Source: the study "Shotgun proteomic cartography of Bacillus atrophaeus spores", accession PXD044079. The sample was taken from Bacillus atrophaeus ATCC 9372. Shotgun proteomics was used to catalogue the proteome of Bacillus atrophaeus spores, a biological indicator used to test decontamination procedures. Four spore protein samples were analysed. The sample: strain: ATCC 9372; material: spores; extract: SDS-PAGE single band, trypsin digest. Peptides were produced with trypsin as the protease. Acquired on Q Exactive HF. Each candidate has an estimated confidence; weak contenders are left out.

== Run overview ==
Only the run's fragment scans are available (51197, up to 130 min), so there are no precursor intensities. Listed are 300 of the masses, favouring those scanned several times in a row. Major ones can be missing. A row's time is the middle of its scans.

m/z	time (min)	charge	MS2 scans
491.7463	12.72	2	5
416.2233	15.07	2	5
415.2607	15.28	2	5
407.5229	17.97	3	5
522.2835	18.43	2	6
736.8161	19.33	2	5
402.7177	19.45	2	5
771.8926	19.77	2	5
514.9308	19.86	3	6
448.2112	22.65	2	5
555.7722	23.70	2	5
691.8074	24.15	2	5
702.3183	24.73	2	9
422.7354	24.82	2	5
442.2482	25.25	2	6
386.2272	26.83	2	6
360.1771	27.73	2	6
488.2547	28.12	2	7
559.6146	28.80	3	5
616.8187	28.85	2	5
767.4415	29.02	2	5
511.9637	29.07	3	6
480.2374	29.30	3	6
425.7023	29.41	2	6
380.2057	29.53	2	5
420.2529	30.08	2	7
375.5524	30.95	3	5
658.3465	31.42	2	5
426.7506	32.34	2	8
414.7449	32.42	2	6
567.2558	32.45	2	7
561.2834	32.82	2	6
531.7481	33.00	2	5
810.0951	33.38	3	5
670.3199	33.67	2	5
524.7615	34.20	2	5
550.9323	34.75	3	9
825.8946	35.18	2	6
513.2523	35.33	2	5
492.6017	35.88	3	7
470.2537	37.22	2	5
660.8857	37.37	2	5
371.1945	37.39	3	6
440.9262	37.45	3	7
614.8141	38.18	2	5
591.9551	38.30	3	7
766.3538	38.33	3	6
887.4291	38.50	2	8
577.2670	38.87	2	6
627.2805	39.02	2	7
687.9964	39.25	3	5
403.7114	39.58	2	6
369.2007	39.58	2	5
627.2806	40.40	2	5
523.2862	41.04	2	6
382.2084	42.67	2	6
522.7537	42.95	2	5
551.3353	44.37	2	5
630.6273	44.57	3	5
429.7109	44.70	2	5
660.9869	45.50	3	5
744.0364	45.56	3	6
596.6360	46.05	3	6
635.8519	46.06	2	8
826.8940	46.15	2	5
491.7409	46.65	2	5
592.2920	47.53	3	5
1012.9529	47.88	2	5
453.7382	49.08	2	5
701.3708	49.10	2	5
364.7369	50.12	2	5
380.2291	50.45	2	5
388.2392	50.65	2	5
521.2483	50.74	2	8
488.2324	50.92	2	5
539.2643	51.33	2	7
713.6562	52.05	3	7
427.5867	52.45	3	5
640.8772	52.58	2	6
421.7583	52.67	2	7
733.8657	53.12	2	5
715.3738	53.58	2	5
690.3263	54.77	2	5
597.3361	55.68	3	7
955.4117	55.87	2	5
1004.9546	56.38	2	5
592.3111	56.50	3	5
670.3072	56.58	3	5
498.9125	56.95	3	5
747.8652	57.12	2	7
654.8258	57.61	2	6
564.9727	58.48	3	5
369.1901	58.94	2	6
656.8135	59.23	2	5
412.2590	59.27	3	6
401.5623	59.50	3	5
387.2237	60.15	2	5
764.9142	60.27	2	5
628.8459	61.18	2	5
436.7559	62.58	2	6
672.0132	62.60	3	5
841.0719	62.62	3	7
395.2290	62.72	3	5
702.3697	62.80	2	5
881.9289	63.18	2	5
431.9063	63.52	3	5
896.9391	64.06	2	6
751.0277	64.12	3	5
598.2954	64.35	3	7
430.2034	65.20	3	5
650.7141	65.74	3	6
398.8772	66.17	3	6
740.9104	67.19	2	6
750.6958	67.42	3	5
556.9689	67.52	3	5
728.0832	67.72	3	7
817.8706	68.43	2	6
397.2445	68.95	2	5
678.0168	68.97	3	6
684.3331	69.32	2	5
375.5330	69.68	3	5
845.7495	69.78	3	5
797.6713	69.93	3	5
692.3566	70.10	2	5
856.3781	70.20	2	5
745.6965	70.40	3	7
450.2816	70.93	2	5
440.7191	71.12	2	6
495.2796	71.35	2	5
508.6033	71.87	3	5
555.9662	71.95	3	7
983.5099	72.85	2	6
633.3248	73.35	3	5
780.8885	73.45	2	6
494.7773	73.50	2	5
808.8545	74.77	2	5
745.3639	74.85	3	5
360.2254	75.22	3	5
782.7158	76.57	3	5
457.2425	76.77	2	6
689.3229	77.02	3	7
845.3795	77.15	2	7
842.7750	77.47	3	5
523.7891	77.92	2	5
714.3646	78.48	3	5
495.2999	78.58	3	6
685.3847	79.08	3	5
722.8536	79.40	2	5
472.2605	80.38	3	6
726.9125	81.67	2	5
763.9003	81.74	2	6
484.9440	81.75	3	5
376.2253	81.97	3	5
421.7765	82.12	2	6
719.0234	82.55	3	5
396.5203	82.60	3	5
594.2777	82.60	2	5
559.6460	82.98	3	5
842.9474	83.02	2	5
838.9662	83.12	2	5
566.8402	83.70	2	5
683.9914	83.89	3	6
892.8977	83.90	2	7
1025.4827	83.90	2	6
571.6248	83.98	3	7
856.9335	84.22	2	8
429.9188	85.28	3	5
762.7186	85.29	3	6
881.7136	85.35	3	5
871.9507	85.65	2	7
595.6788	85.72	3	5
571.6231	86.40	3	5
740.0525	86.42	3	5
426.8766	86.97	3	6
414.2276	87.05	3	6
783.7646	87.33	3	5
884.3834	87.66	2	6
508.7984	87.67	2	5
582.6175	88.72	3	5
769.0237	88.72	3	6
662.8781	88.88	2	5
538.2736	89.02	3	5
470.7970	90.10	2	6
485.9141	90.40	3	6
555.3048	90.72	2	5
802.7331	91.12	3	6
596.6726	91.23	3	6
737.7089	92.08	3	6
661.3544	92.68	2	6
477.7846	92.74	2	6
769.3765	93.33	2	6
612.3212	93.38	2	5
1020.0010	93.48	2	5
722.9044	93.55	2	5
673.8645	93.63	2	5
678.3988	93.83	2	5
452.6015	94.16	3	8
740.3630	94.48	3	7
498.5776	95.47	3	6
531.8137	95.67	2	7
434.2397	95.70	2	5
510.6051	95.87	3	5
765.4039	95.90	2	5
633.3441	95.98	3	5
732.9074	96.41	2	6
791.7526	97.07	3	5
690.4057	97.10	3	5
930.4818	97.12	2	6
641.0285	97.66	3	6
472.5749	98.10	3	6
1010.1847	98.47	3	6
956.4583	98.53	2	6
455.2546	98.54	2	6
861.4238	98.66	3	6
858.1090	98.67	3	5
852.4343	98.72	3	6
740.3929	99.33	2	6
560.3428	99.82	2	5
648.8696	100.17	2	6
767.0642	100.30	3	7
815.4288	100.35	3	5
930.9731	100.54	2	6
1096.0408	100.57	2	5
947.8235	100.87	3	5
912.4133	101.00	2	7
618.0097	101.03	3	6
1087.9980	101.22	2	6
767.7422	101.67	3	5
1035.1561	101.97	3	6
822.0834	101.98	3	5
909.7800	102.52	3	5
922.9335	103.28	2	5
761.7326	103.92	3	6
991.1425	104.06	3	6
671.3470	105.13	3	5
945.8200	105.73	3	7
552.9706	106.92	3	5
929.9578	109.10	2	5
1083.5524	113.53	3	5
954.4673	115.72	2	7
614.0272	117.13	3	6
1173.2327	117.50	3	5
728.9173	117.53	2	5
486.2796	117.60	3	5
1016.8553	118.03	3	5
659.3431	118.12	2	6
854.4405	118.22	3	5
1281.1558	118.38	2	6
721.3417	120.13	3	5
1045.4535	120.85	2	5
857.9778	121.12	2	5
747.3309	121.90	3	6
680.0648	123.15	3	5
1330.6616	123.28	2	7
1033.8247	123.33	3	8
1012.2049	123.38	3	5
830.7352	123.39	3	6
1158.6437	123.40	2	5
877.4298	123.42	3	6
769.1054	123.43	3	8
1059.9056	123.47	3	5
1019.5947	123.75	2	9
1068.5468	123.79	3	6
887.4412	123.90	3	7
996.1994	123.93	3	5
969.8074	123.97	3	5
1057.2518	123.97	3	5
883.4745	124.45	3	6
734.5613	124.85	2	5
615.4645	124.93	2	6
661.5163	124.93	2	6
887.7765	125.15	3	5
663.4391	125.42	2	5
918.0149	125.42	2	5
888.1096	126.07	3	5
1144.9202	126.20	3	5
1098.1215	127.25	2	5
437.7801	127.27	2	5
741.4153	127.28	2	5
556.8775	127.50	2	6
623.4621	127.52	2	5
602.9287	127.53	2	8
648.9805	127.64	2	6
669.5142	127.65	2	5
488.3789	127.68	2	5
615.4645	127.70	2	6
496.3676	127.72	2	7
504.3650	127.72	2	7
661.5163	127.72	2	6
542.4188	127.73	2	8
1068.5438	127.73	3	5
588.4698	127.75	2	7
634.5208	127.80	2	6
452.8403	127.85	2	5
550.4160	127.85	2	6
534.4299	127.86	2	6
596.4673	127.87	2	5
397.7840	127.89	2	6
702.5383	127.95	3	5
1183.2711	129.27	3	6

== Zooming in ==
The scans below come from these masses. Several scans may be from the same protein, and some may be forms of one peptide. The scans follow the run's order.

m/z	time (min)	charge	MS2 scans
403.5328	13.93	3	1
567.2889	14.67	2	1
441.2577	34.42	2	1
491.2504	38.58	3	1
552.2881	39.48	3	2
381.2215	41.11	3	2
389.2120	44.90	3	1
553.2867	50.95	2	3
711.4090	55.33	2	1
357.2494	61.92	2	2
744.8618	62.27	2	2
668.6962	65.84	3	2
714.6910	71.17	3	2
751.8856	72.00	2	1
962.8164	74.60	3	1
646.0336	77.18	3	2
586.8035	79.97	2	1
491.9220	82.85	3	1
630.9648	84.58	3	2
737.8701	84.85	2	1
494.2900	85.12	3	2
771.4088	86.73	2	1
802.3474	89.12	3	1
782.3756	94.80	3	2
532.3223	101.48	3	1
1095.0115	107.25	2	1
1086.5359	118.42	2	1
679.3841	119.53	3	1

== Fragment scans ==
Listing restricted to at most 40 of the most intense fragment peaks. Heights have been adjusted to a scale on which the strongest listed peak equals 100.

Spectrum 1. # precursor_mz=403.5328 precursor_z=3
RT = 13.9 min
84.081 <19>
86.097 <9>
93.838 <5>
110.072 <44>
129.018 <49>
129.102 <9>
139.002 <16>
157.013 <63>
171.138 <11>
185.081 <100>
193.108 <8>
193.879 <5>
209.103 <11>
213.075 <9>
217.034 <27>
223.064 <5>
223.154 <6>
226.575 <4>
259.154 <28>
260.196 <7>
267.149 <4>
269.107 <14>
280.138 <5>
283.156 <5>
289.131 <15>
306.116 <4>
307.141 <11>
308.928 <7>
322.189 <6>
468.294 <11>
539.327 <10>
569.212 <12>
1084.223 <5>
Proposed sequence: HMEGNTAAHLK - 99%
Fragment matches:
84.081,immonium K-NH3
86.097,immonium L/I
110.072,immonium H
129.102,y1-H2O+
260.196,y2+
269.107,b2+
468.294,y4+
539.327,y5+
569.212,b5+

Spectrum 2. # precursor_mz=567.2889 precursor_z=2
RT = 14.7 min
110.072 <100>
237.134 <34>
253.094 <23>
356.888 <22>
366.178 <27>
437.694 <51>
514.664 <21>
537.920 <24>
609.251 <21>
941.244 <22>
Proposed sequence: HDENLHQIK - 90%
Fragment matches:
110.072,immonium H
253.094,b2+
437.694,b7++
609.251,b5+

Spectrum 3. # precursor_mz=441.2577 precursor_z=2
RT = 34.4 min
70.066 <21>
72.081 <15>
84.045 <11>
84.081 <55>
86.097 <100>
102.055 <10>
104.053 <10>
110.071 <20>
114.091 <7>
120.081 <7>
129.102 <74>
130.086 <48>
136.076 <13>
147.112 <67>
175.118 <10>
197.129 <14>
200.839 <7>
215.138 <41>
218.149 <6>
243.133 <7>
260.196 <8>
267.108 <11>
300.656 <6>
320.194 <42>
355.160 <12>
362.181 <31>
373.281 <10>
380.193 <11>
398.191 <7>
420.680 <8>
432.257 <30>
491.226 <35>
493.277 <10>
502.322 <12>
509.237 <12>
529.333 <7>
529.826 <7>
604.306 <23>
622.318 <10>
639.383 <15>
Proposed sequence: EIHELIK - 99%
Fragment matches:
84.045,immonium E-H2O
84.081,immonium K-NH3
86.097,immonium L/I
102.055,a1+
110.071,immonium H
129.102,y1-H2O+
130.086,y1-NH3+
147.112,y1+
215.138,a2+
243.133,b2+
260.196,y2+
267.108,HE internal
320.194,y5++
362.181,b3-H2O+
373.281,y3+
380.193,b3+
432.257,precursor-H2O++
491.226,b4-H2O+
493.277,IHEL internal
502.322,y4+
509.237,b4+
604.306,b5-H2O+
622.318,b5+
639.383,y5+

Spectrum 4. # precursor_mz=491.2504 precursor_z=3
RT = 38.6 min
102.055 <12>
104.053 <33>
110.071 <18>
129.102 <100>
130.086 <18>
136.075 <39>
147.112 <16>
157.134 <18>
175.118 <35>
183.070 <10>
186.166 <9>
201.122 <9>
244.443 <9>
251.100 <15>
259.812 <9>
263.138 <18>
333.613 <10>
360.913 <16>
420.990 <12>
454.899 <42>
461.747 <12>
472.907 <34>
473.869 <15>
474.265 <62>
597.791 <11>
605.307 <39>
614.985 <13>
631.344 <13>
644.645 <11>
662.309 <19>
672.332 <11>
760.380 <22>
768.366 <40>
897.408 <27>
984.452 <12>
Proposed sequence: KNFGKEYMGIER - 99%
Fragment matches:
102.055,immonium E
104.053,immonium M
136.075,immonium Y
175.118,y1+
474.265,y4+
605.307,y5+
768.366,y6+
897.408,y7+

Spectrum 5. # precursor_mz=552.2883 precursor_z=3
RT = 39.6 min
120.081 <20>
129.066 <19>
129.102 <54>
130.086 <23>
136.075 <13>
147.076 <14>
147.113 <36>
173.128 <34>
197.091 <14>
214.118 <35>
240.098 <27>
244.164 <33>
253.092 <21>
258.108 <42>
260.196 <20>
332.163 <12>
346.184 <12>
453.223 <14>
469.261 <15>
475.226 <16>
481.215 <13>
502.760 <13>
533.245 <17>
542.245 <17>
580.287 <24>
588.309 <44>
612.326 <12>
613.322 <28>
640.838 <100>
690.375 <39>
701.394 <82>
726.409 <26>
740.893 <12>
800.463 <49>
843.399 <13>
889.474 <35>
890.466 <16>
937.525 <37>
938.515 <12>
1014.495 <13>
Proposed sequence: SSTVGASQHVIIENGR - 99%
Fragment matches:
129.066,GA internal
147.076,a2+
258.108,b3-H2O+
346.184,y3+
469.261,y8++
475.226,y4+
588.309,y5+
612.326,y11++
640.838,y12++
690.375,y13++
701.394,y6+
740.893,y14++
800.463,y7+
937.525,y8+

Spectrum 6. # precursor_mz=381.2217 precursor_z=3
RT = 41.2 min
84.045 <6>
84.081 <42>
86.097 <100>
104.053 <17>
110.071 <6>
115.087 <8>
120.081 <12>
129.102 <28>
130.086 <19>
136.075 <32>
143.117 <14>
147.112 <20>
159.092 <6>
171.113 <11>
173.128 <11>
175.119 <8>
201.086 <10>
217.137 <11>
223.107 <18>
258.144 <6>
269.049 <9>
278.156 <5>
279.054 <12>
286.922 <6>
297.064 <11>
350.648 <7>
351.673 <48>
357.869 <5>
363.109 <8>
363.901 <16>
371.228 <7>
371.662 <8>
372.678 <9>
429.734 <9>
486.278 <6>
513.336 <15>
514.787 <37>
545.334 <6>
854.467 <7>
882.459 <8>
Proposed sequence: IGIGRPVNGMK - 99%
Fragment matches:
84.081,immonium K-NH3
86.097,immonium L/I
104.053,immonium M
129.102,y1-H2O+
130.086,y1-NH3+
143.117,a2+
147.112,y1+
171.113,b2+
278.156,y2+
429.734,y8++
486.278,y9++
514.787,y10++

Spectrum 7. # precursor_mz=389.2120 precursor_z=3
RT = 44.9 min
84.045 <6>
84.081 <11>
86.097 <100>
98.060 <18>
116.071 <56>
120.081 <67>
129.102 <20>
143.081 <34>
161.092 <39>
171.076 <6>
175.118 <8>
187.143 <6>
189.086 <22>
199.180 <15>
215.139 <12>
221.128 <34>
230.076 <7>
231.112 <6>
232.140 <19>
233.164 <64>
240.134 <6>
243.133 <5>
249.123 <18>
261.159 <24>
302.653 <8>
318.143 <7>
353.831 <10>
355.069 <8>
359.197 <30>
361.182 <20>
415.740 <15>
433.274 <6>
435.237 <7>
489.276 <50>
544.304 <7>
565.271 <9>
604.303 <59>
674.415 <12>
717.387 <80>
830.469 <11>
Proposed sequence: STFIIDKEGR - 99%
Fragment matches:
84.045,immonium E-H2O
84.081,immonium K-NH3
86.097,immonium L/I
120.081,immonium F
161.092,a2+
171.076,b2-H2O+
175.118,y1+
189.086,b2+
221.128,TF-CO internal
231.112,TF-H2O internal
232.140,y2+
233.164,FI-CO internal
249.123,TF internal
261.159,FI internal
302.653,y5++
318.143,b3-H2O+
359.197,y6++
361.182,y3+
415.740,y7++
489.276,y4+
604.303,y5+
717.387,y6+
830.469,y7+

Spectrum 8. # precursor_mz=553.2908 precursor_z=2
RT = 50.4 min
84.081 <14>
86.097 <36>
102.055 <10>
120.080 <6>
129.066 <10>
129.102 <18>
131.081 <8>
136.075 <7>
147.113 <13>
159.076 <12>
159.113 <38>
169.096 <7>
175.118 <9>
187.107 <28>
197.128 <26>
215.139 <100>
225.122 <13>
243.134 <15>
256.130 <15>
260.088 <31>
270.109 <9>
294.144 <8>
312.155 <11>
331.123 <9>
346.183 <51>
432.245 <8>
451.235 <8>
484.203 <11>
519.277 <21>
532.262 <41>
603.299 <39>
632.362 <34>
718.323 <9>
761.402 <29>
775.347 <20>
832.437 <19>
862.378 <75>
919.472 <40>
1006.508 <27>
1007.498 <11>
Proposed sequence: VSSAELSDAVK - 99%
Fragment matches:
84.081,immonium K-NH3
86.097,immonium L/I
102.055,immonium E
129.102,y1-H2O+
147.113,y1+
159.113,a2+
169.096,b2-H2O+
187.107,b2+
256.130,b3-H2O+
432.245,y4+
451.235,y9-H2O++
519.277,y5+
632.362,y6+
761.402,y7+
832.437,y8+
919.472,y9+
1006.508,y10+
Probably mixed in: EISGDAWGGGR [z=2] - y1+ 175.118, b2+ 243.134, y4+ 346.183, y5+ 532.262, y6+ 603.299, y7+ 718.323, y8+ 775.347, y9+ 862.378

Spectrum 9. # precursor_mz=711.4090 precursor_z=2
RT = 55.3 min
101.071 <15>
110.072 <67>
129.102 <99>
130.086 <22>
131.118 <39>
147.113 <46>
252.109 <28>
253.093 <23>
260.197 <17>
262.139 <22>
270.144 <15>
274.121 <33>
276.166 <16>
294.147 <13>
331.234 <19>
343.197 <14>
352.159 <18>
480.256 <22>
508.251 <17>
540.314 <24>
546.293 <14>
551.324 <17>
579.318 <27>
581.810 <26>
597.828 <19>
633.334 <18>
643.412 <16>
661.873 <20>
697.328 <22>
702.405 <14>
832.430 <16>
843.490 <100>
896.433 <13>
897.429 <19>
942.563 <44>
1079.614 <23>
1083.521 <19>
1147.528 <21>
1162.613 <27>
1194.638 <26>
Proposed sequence: VKDHVAEALQALK - 99%
Fragment matches:
101.071,immonium Q
110.072,immonium H
129.102,y1-H2O+
130.086,y1-NH3+
147.113,y1+
253.093,DH internal
260.197,y2+
331.234,y3+
343.197,b3+
352.159,DHV internal
480.256,b4+
540.314,y10++
546.293,b10++
551.324,a5+
579.318,b5+
581.810,b11++
597.828,y11++
633.334,b6-NH3+
643.412,y6+
661.873,y12++
702.405,precursor-H2O++
832.430,b8-H2O+
843.490,y8+
942.563,y9+
1079.614,y10+
1162.613,b11+
1194.638,y11+

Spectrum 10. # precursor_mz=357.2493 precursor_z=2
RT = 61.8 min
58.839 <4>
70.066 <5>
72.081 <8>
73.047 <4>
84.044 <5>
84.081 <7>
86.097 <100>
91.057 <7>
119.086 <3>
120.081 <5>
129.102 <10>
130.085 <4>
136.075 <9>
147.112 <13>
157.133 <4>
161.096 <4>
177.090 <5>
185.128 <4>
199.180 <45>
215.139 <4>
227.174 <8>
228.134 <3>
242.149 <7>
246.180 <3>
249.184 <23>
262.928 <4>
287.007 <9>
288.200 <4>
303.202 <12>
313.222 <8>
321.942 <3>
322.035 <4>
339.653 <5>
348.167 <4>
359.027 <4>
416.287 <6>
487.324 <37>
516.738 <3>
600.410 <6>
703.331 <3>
Proposed sequence: LIALGVK - 99%
Fragment matches:
72.081,immonium V
84.081,immonium K-NH3
86.097,immonium L/I
129.102,y1-H2O+
130.085,y1-NH3+
147.112,y1+
157.133,IA-CO internal
185.128,IA internal
199.180,a2+
227.174,b2+
242.149,ALG internal
246.180,y2+
303.202,y3+
416.287,y4+
487.324,y5+
600.410,y6+

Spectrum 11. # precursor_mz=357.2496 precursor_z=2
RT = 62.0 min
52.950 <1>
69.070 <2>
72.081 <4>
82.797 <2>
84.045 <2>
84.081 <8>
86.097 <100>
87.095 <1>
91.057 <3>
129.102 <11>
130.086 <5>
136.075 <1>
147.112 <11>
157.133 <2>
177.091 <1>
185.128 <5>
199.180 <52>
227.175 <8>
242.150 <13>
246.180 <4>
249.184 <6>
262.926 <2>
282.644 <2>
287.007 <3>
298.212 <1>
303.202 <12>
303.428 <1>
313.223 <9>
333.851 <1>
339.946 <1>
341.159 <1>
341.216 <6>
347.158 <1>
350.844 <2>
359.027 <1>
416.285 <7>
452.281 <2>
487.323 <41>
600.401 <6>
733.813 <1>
Same precursor as scan 10 and at about the same time. Recurring here: that scan's b2+, y1+, y2+, y3+, y4+, y5+ and y6+.
Proposed sequence: LIALGVK - 99%
Fragment matches:
72.081,immonium V
84.081,immonium K-NH3
86.097,immonium L/I
129.102,y1-H2O+
130.086,y1-NH3+
147.112,y1+
157.133,IA-CO internal
185.128,IA internal
199.180,a2+
227.175,b2+
242.150,ALG internal
246.180,y2+
298.212,b3+
303.202,y3+
341.216,ALGV internal
416.285,y4+
487.323,y5+
600.401,y6+

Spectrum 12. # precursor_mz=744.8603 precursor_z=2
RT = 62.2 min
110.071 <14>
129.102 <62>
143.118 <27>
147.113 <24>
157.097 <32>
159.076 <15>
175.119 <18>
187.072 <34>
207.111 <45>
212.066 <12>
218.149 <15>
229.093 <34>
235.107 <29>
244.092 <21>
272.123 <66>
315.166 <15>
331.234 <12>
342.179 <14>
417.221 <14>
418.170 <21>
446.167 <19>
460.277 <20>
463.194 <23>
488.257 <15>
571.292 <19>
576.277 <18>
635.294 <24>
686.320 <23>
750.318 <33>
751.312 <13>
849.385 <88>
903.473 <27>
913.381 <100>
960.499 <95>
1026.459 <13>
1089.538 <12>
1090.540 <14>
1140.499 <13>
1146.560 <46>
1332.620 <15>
Proposed sequence: GVDAGEGGGDTIELAK - 99%
Fragment matches:
129.102,a2+
147.113,y1+
157.097,b2+
218.149,y2+
244.092,DAG internal
272.123,b3+
331.234,y3+
460.277,y4+
903.473,y9+
960.499,y10+
1089.538,y11+
1090.540,y11+ isotope
1146.560,y12+
1332.620,y14+
Probably mixed in: SFNNIYDM(ox)AQNR [z=2] - y1+ 175.119, b2+ 235.107, y3+ 417.221, b4+ 463.194, y4+ 488.257, b5+ 576.277, y5+ 635.294, y6+ 750.318, y7+ 913.381, y8+ 1026.459, y9+ 1140.499

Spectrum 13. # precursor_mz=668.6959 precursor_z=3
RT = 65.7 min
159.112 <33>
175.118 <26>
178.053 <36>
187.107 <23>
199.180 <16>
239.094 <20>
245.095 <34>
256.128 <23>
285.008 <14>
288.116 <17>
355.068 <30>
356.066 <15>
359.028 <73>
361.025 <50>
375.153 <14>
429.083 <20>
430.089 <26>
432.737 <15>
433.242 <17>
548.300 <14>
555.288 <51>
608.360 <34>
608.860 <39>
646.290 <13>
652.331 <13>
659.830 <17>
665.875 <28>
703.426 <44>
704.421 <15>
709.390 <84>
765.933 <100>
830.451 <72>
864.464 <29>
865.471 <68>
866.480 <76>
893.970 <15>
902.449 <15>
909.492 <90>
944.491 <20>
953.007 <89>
Proposed sequence: VSSAELSDAVKVDSATIRR - 99%
Fragment matches:
159.112,a2+
175.118,y1+
187.107,b2+
256.128,b3-H2O+
288.116,SAE internal
375.153,SSAE internal
608.360,y11++
608.860,y11++ isotope
665.875,y12++
703.426,y6+
709.390,y13++
765.933,y14++
830.451,y15++
909.492,y17++
944.491,y18-NH3++
953.007,y18++

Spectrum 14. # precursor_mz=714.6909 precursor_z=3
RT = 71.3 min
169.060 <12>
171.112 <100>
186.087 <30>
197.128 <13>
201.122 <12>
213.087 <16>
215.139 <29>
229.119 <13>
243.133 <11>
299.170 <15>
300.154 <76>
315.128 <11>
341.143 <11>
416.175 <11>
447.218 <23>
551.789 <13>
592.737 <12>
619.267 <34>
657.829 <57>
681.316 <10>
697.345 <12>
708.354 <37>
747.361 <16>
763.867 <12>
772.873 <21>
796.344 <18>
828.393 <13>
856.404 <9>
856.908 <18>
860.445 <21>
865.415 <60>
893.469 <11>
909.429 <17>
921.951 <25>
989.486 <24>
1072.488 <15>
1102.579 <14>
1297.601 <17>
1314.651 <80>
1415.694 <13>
Proposed sequence: AVEIGQETPDIELKGDNGEK - 99%
Fragment matches:
171.112,b2+
186.087,GQ internal
201.122,VE-CO internal
213.087,PD internal
215.139,EI-CO internal
229.119,VE internal
243.133,EI internal
299.170,IGQ internal
300.154,b3+
315.128,GQE internal
416.175,GQET internal
447.218,y4+
551.789,y10++
619.267,y6+
657.829,y12++
708.354,y13++
747.361,y7+
763.867,y14-H2O++
772.873,y14++
856.404,y16-H2O++
856.908,y16-NH3++
860.445,y8+
865.415,y16++
921.951,y17++
989.486,y9+
1102.579,y10+
1314.651,y12+
1415.694,y13+

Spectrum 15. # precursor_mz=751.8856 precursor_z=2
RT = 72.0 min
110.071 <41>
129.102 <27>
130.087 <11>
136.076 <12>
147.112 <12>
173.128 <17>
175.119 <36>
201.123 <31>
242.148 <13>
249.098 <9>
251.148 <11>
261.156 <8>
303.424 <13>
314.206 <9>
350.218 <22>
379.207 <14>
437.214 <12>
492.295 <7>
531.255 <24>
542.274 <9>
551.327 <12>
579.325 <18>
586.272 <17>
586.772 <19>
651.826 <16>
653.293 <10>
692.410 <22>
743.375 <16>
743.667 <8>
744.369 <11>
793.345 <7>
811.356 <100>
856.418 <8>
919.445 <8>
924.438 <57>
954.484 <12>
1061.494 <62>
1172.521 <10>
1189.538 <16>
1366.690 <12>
Proposed sequence: SLIQHLGTSEFDR - 99%
Fragment matches:
110.071,immonium H
173.128,a2+
175.119,y1+
201.123,b2+
242.148,IQ internal
251.148,HL internal
314.206,b3+
379.207,IQH internal
437.214,y3+
492.295,LIQH internal
531.255,y9++
551.327,a5+
579.325,b5+
586.272,y10-H2O++
586.772,y10-NH3++
651.826,y11++
653.293,y5+
692.410,b6+
743.375,precursor-NH3++
793.345,y7-H2O+
811.356,y7+
924.438,y8+
1061.494,y9+
1172.521,y10-NH3+

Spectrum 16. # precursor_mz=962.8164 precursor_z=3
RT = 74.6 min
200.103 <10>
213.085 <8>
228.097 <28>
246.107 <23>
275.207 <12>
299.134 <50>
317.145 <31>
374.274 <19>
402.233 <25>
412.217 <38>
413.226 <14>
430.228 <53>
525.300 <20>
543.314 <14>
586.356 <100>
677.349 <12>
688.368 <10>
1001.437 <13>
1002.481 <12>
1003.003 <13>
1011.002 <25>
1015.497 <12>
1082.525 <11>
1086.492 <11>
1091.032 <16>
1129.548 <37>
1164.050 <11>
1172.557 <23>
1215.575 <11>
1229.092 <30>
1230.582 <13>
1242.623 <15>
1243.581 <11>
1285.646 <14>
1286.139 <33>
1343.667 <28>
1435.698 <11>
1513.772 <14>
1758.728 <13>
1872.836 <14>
Proposed sequence: SGTALIYC(cam)PHTTAGITINENADPDVKK - 99%
Fragment matches:
213.085,DP internal
228.097,b3-H2O+
246.107,b3+
275.207,y2+
299.134,b4-H2O+
317.145,b4+
374.274,y3+
402.233,a5+
412.217,b5-H2O+
430.228,b5+
525.300,b6-H2O+
543.314,b6+
586.356,y5+
688.368,b7-H2O+
1002.481,y19-NH3++
1011.002,y19++
1015.497,y9+
1082.525,b10-H2O+
1091.032,y20++
1129.548,y10+
1164.050,y21-NH3++
1172.557,y21++
1229.092,y22++
1242.623,y11+
1285.646,y23++
1286.139,y23++ isotope
1343.667,y12+
1513.772,y14+

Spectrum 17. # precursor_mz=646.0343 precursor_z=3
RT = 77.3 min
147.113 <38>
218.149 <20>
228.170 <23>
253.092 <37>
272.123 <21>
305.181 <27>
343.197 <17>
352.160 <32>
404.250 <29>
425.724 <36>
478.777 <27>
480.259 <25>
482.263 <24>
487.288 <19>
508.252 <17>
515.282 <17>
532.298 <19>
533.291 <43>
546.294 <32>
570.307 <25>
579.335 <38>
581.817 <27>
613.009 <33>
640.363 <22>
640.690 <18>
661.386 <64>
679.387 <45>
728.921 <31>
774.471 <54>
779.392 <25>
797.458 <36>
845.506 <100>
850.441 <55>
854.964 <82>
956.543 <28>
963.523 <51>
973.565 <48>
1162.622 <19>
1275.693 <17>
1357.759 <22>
Relative to scan 9, the neutral mass is about 514.28 Da heavier. Recurring here: that scan's b3+, b4+, b10++, b11+, b11++ and y1+. Moved by the same mass, divided by the ion's charge: scan 9's y2+ to 774.471 (y7+ here), y3+ to 845.506 (y8+ here), y8+ to 1357.759 (y13+ here), y10++ to 797.458 (y15++ here), y11++ to 854.964 (y16++ here).
Proposed sequence: VKDHVAEALQALKEVSAK - 99%
Fragment matches:
147.113,y1+
218.149,y2+
228.170,b2+
253.092,DH internal
272.123,AEA internal
305.181,y3+
343.197,b3+
352.160,DHV internal
404.250,y4+
425.724,b8++
478.777,y9-NH3++
480.259,b4+
482.263,b9++
487.288,y9++
515.282,y5-H2O+
533.291,y5+
546.294,b10++
570.307,y16+++
581.817,b11++
613.009,y17+++
640.363,precursor-NH3+++
661.386,y6+
679.387,y13++
728.921,y14++
774.471,y7+
797.458,y15++
845.506,y8+
850.441,b8+
854.964,y16++
956.543,y9-NH3+
963.523,b9+
973.565,y9+
1162.622,b11+
1275.693,b12+
1357.759,y13+

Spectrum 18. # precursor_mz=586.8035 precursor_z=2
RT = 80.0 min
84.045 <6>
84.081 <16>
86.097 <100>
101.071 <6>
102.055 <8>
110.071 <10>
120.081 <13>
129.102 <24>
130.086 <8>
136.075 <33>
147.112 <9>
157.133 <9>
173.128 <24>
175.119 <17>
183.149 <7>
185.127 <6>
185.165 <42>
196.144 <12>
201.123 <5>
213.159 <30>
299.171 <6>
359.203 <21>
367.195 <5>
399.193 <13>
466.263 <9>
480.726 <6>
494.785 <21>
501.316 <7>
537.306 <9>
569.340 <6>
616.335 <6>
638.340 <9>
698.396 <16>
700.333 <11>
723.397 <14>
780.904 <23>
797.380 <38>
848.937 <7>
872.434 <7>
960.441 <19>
Proposed sequence: IVYPGFEGYK - 99%
Fragment matches:
84.045,immonium E-H2O
84.081,immonium K-NH3
86.097,immonium L/I
102.055,immonium E
120.081,immonium F
129.102,y1-H2O+
130.086,y1-NH3+
136.075,immonium Y
147.112,y1+
185.165,a2+
213.159,b2+
367.195,y3+
399.193,y7++
480.726,y8++
700.333,y6+
797.380,y7+
960.441,y8+

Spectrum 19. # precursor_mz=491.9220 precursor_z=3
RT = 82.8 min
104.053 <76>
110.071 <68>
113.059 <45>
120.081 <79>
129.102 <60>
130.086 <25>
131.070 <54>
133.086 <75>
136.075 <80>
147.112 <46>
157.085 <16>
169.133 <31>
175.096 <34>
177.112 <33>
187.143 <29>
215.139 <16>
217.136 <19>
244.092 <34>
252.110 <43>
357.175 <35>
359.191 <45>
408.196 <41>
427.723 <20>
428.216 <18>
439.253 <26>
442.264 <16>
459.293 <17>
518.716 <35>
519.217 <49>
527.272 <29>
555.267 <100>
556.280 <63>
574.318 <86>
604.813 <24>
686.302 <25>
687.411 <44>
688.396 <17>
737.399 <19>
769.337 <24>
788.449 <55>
Proposed sequence: HNVGFMTIDQLAK - 99%
Fragment matches:
104.053,immonium M
110.071,immonium H
120.081,immonium F
129.102,y1-H2O+
130.086,y1-NH3+
147.112,y1+
187.143,TI-CO internal
215.139,TI internal
244.092,DQ internal
252.110,b2+
357.175,IDQ internal
408.196,b4+
428.216,DQLA internal
442.264,y4-NH3+
459.293,y4+
527.272,a5+
555.267,b5+
574.318,y5+
686.302,b6+
687.411,y6+
769.337,b7-H2O+
788.449,y7+

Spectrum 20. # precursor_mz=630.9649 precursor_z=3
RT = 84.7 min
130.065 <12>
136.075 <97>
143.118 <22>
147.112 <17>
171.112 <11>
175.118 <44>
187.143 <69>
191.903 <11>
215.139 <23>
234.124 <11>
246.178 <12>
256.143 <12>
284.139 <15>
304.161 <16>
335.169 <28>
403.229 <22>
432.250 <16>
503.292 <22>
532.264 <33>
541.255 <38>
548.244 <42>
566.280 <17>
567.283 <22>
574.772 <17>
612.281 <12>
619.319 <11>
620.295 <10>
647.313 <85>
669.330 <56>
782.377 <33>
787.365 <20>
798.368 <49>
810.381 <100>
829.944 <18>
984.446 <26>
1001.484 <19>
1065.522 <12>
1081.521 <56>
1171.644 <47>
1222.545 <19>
Proposed sequence: RFDEVYPWEHELDR - 99%
Fragment matches:
136.075,immonium Y
175.118,y1+
256.143,PW-CO internal
284.139,PW internal
335.169,y5++
403.229,y3+
532.264,y4+
541.255,y8++
548.244,b4+
619.319,a5+
647.313,b5+
669.330,y5+
782.377,a6+
798.368,y6+
810.381,b6+
984.446,y7+
1081.521,y8+
1222.545,b9+

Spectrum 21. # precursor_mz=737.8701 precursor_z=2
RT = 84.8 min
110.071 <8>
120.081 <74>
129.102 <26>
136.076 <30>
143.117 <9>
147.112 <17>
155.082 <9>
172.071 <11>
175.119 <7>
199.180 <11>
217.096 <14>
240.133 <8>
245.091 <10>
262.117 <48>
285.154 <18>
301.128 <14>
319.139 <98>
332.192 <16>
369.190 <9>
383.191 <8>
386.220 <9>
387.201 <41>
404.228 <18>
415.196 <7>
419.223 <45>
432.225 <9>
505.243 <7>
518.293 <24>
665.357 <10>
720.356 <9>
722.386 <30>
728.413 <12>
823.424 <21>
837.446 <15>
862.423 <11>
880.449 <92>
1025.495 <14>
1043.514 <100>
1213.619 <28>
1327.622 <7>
Proposed sequence: FNGLYGTGFVSGQK - 99%
Fragment matches:
120.081,immonium F
129.102,y1-H2O+
136.076,immonium Y
147.112,y1+
172.071,NG internal
245.091,b2-NH3+
262.117,b2+
285.154,NGL internal
301.128,b3-H2O+
319.139,b3+
332.192,y3+
404.228,a4+
415.196,b4-NH3+
419.223,y4+
432.225,b4+
518.293,y5+
665.357,y6+
722.386,y7+
823.424,y8+
880.449,y9+
1025.495,y10-H2O+
1043.514,y10+
1213.619,y12+

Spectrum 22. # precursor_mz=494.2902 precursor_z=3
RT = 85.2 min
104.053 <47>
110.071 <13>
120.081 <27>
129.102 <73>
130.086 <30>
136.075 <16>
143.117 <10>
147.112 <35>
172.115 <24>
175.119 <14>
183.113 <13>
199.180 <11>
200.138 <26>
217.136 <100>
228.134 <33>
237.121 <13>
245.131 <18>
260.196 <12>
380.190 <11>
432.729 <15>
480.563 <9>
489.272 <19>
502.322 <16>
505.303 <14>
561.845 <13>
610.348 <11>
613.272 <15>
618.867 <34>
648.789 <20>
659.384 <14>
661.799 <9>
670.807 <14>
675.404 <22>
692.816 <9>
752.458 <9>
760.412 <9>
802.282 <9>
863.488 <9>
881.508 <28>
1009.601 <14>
Compared with scan 3, the neutral mass is about 599.35 Da heavier. The peaks in common include that scan's y1+, y2+ and y4+.
Proposed sequence: MLNLKEIHELIK - 99%
Fragment matches:
104.053,immonium M
110.071,immonium H
129.102,y1-H2O+
130.086,y1-NH3+
147.112,y1+
200.138,LN-CO internal
217.136,a2+
228.134,LN internal
245.131,b2+
260.196,y2+
380.190,EIH internal
502.322,y4+
505.303,y8++
561.845,y9++
610.348,y10-NH3++
618.867,y10++
675.404,y11++
752.458,y6+
863.488,y7-H2O+
881.508,y7+
1009.601,y8+

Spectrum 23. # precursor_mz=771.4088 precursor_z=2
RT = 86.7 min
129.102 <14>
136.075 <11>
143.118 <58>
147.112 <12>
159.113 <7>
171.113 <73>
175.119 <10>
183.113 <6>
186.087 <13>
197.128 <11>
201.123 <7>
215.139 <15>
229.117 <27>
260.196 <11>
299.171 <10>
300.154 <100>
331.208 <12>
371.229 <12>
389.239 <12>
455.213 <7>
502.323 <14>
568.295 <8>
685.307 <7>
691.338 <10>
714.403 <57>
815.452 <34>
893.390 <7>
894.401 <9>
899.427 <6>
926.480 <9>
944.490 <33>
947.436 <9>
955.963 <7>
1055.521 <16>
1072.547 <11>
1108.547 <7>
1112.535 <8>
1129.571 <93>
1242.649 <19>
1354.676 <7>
Against scan 14, this peptide measures about 600.25 Da lighter. Recurring here: scan 14's b2+ and b3+. Moved by the same mass: that scan's y7+ to 147.112 (y1+ here), y8+ to 260.196 (y2+ here), y9+ to 389.239 (y3+ here), y10+ to 502.323 (y4+ here), y12+ to 714.403 (y6+ here).
Proposed sequence: AVEIGQETPDIELK - 99%
Fragment matches:
129.102,y1-H2O+
143.118,a2+
147.112,y1+
171.113,b2+
186.087,GQ internal
201.123,VE-CO internal
229.117,VE internal
260.196,y2+
299.171,IGQ internal
300.154,b3+
371.229,y3-H2O+
389.239,y3+
455.213,PDIE internal
502.323,y4+
568.295,PDIEL internal
714.403,y6+
815.452,y7+
926.480,y8-H2O+
944.490,y8+
1055.521,y9-NH3+
1072.547,y9+
1112.535,y10-NH3+
1129.571,y10+
1242.649,y11+
1354.676,y12-NH3+

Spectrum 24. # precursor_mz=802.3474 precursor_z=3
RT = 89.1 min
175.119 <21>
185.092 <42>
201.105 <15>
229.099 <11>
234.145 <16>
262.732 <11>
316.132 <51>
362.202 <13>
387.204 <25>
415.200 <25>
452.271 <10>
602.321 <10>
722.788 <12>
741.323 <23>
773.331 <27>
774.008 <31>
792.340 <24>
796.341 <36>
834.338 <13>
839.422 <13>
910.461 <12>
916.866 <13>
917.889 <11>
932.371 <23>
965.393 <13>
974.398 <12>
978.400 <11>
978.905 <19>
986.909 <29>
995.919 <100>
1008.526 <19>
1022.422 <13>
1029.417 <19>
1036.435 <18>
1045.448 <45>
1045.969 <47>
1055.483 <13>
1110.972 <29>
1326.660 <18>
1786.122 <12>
Proposed sequence: SPMVGTFYSSSSPEAGAYVSAGSK with a calcium ion in place of two protons (+37.947 Da); the site is not settled - 40%
Fragment matches:
185.092,b2+
201.105,PM-CO internal
229.099,PM internal
234.145,y2+
316.132,b3+
362.202,y4+
387.204,a4+
415.200,b4+
773.331,y23+++
796.341,precursor-H2O+++
834.338,y17-H2O++
839.422,y9+
910.461,y10+
986.909,y20-H2O++
995.919,y20++
1045.448,y21++
1110.972,y22++

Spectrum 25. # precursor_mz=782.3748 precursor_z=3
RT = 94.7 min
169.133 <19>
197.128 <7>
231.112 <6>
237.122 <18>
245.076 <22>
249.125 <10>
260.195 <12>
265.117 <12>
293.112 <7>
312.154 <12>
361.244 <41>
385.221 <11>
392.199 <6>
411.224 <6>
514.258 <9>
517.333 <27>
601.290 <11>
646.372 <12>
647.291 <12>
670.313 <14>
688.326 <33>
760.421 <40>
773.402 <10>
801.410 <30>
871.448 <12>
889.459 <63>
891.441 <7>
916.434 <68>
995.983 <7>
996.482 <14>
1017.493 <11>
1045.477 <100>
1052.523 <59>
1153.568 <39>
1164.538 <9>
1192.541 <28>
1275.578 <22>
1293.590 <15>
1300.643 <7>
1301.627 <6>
Proposed sequence: RIDESSIDEFTYENEGVTLK - 99%
Fragment matches:
237.122,TY-CO internal
245.076,DE internal
249.125,b4-NH3++
260.195,y2+
265.117,TY internal
293.112,YE internal
361.244,y3+
385.221,b3+
392.199,b7-H2O++
514.258,b4+
517.333,y5+
601.290,b5+
646.372,y6+
647.291,b11++
670.313,b6-H2O+
688.326,b6+
760.421,y7+
801.410,b7+
871.448,y8-H2O+
889.459,y8+
916.434,b8+
1045.477,b9+
1052.523,y9+
1153.568,y10+
1192.541,b10+
1275.578,b11-H2O+
1293.590,b11+
1300.643,y11+

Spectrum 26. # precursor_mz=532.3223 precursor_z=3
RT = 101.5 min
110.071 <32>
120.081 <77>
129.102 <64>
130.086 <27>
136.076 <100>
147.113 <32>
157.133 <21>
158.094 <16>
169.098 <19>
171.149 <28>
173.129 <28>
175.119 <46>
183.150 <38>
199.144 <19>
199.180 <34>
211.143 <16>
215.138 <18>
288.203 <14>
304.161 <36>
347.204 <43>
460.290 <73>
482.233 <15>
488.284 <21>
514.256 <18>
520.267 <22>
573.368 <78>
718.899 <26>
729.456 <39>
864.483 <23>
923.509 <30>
Proposed sequence: LKELPDGLGVLITAR - 90%
Fragment matches:
158.094,y1-NH3+
175.119,y1+
347.204,y3+
460.290,y4+
573.368,y5+
729.456,y7+
923.509,b9+

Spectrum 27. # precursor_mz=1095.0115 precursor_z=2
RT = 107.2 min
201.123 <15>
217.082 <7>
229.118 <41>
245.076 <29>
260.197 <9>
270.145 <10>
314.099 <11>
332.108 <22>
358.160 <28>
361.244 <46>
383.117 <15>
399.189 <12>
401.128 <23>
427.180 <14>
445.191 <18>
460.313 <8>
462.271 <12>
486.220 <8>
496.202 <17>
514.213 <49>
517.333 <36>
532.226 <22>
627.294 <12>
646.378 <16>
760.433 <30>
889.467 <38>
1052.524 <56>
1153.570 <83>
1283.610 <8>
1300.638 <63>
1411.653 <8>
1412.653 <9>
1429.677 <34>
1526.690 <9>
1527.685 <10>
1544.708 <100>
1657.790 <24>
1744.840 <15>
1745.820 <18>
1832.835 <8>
Compared with scan 25, the neutral mass is about 156.09 Da lighter. The peaks in common include scan 25's y2+, y3+, y5+, y6+, y8+, y9+, y10+ and y11+. Moved by the same mass: scan 25's b4+ to 358.160 (b3+ here), b5+ to 445.191 (b4+ here), b6+ to 532.226 (b5+ here).
Proposed sequence: IDESSIDEFTYENEGVTLK - 99%
Fragment matches:
201.123,a2+
217.082,ES internal
229.118,b2+
245.076,DE internal
260.197,y2+
314.099,DES-H2O internal
332.108,DES internal
358.160,b3+
361.244,y3+
427.180,b4-H2O+
445.191,b4+
460.313,y4+
514.213,b5-H2O+
517.333,y5+
532.226,b5+
627.294,b6-H2O+
646.378,y6+
889.467,y8+
1052.524,y9+
1153.570,y10+
1283.610,y11-NH3+
1300.638,y11+
1412.653,y12-NH3+
1429.677,y12+
1526.690,y13-H2O+
1527.685,y13-NH3+
1544.708,y13+
1657.790,y14+
1744.840,y15+

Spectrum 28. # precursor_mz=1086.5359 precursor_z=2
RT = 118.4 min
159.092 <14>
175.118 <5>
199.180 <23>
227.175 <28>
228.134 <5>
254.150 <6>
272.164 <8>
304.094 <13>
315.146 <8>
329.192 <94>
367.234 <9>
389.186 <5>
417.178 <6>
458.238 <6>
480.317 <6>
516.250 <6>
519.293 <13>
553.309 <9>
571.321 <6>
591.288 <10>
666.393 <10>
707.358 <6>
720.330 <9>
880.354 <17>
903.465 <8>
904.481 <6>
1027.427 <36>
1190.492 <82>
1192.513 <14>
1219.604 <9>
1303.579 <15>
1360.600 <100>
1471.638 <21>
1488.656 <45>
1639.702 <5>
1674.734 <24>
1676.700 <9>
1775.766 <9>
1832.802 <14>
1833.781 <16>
Proposed sequence: LLLGTWQGIYFC(cam)EFDGPR - 99%
Fragment matches:
159.092,immonium W
175.118,y1+
199.180,a2+
227.175,b2+
315.146,WQ internal
329.192,y3+
417.178,FDGP internal
458.238,LGTW internal
480.317,b5-H2O+
591.288,y5+
666.393,b6-H2O+
720.330,y6+
880.354,y7+
1027.427,y8+
1190.492,y9+
1303.579,y10+
1360.600,y11+
1471.638,y12-NH3+
1488.656,y12+
1674.734,y13+
1775.766,y14+
1832.802,y15+

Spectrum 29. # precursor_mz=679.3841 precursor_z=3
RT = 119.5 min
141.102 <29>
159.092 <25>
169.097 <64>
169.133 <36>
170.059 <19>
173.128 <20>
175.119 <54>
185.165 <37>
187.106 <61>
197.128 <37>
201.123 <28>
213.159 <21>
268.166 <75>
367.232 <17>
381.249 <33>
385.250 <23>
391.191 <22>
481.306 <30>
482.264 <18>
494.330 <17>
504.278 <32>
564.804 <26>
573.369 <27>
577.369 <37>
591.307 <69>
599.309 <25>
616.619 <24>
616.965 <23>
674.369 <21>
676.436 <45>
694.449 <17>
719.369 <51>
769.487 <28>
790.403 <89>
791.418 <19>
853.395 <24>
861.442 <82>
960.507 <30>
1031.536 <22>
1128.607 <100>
Proposed sequence: DVPVAILTVPAVAAQSITDR - 99%
Fragment matches:
141.102,PA-CO internal
169.097,PA internal
169.133,VP-CO internal
173.128,TV-CO internal
175.119,y1+
187.106,a2+
197.128,VP internal
201.123,TV internal
268.166,PVA internal
367.232,VPVA internal
381.249,PVAI internal
391.191,y3+
482.264,b5+
494.330,PVAIL internal
504.278,y4+
564.804,y11++
591.307,y5+
719.369,y6+
790.403,y7+
861.442,y8+
960.507,y9+
1031.536,y10+
1128.607,y11+

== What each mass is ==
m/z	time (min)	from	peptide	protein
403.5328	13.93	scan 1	HMEGNTAAHLK	YjbQ family protein (A0ABN3ZH30)
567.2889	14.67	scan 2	HDENLHQIK	Biotin carboxyl carrier protein of acetyl-CoA carboxylase (A0ABM5LYV8)
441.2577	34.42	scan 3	EIHELIK	Biotin carboxyl carrier protein of acetyl-CoA carboxylase (A0ABM5LYV8)
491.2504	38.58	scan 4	KNFGKEYMGIER	thioredoxin-dependent peroxiredoxin (A0ABM5LUJ2)
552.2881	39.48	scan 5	SSTVGASQHVIIENGR	YjbQ family protein (A0ABN3ZH30)
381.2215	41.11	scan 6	IGIGRPVNGMK	pth
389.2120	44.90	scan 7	STFIIDKEGR	thioredoxin-dependent peroxiredoxin (A0ABM5LUJ2)
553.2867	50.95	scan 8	VSSAELSDAVK	rex
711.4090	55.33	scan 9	VKDHVAEALQALK	thioredoxin-dependent peroxiredoxin (A0ABM5LUJ2)
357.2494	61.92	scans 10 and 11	LIALGVK	rex
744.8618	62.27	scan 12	GVDAGEGGGDTIELAK	thiM
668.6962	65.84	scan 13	VSSAELSDAVKVDSATIRR	rex
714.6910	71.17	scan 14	AVEIGQETPDIELKGDNGEK	thioredoxin-dependent peroxiredoxin (A0ABM5LUJ2)
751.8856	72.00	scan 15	SLIQHLGTSEFDR	pth
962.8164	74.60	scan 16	SGTALIYC(cam)PHTTAGITINENADPDVKK	YjbQ family protein (A0ABN3ZH30)
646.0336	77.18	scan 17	VKDHVAEALQALKEVSAK	thioredoxin-dependent peroxiredoxin (A0ABM5LUJ2)
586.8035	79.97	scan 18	IVYPGFEGYK	dinG
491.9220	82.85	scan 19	HNVGFMTIDQLAK	pth
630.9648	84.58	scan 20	RFDEVYPWEHELDR	YjbQ family protein (A0ABN3ZH30)
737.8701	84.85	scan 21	FNGLYGTGFVSGQK	pth
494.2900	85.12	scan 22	MLNLKEIHELIK	Biotin carboxyl carrier protein of acetyl-CoA carboxylase (A0ABM5LYV8)
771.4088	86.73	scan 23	AVEIGQETPDIELK	thioredoxin-dependent peroxiredoxin (A0ABM5LUJ2)
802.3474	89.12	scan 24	SPMVGTFYSSSSPEAGAYVSAGSK with a calcium ion in place of two protons (+37.947 Da); the site is not settled (only a guess)	Biotin carboxyl carrier protein of acetyl-CoA carboxylase (A0ABM5LYV8), if the peptide is right
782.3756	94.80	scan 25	RIDESSIDEFTYENEGVTLK	Biotin carboxyl carrier protein of acetyl-CoA carboxylase (A0ABM5LYV8)
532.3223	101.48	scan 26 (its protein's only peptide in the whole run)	LKELPDGLGVLITAR	PhzF family phenazine biosynthesis protein (A0ABM5LT84) (rests on one peptide)
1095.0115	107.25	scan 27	IDESSIDEFTYENEGVTLK	Biotin carboxyl carrier protein of acetyl-CoA carboxylase (A0ABM5LYV8)
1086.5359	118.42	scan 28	LLLGTWQGIYFC(cam)EFDGPR	YjbQ family protein (A0ABN3ZH30)
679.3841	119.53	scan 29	DVPVAILTVPAVAAQSITDR	rex

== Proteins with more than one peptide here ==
- Scans 1, 5, 16, 20 and 28: 5 peptides of YjbQ family protein (BATR1942_13475, A0ABN3ZH30). These scans cover residues 33-59 and 64-122 of its 132 residues.
- Scans 2, 3, 22, 25 and 27: 5 peptides of Biotin carboxyl carrier protein of acetyl-CoA carboxylase (BATR1942_10490, A0ABM5LYV8). These scans cover residues 1-32 and 75-83 of its 157 residues. Scan 24 may belong here too.
- Scans 4, 7, 9, 14, 17 and 23: 6 peptides of thioredoxin-dependent peroxiredoxin (BATR1942_01935, A0ABM5LUJ2). These scans cover residues 2-21, 109-130 and 140-157 of its 157 residues.
- Scans 6, 15, 19 and 21: 4 peptides of Peptidyl-tRNA hydrolase (pth, A0ABN3ZKI4). These scans cover residues 19-31, 42-55, 116-128 and 131-141 of its 188 residues.
- Scans 8, 10, 11, 13 and 29: 4 peptides of Redox-sensing transcriptional repressor Rex (rex, A0ABM5LTB1). These scans cover residues 34-52 and 145-171 of its 215 residues.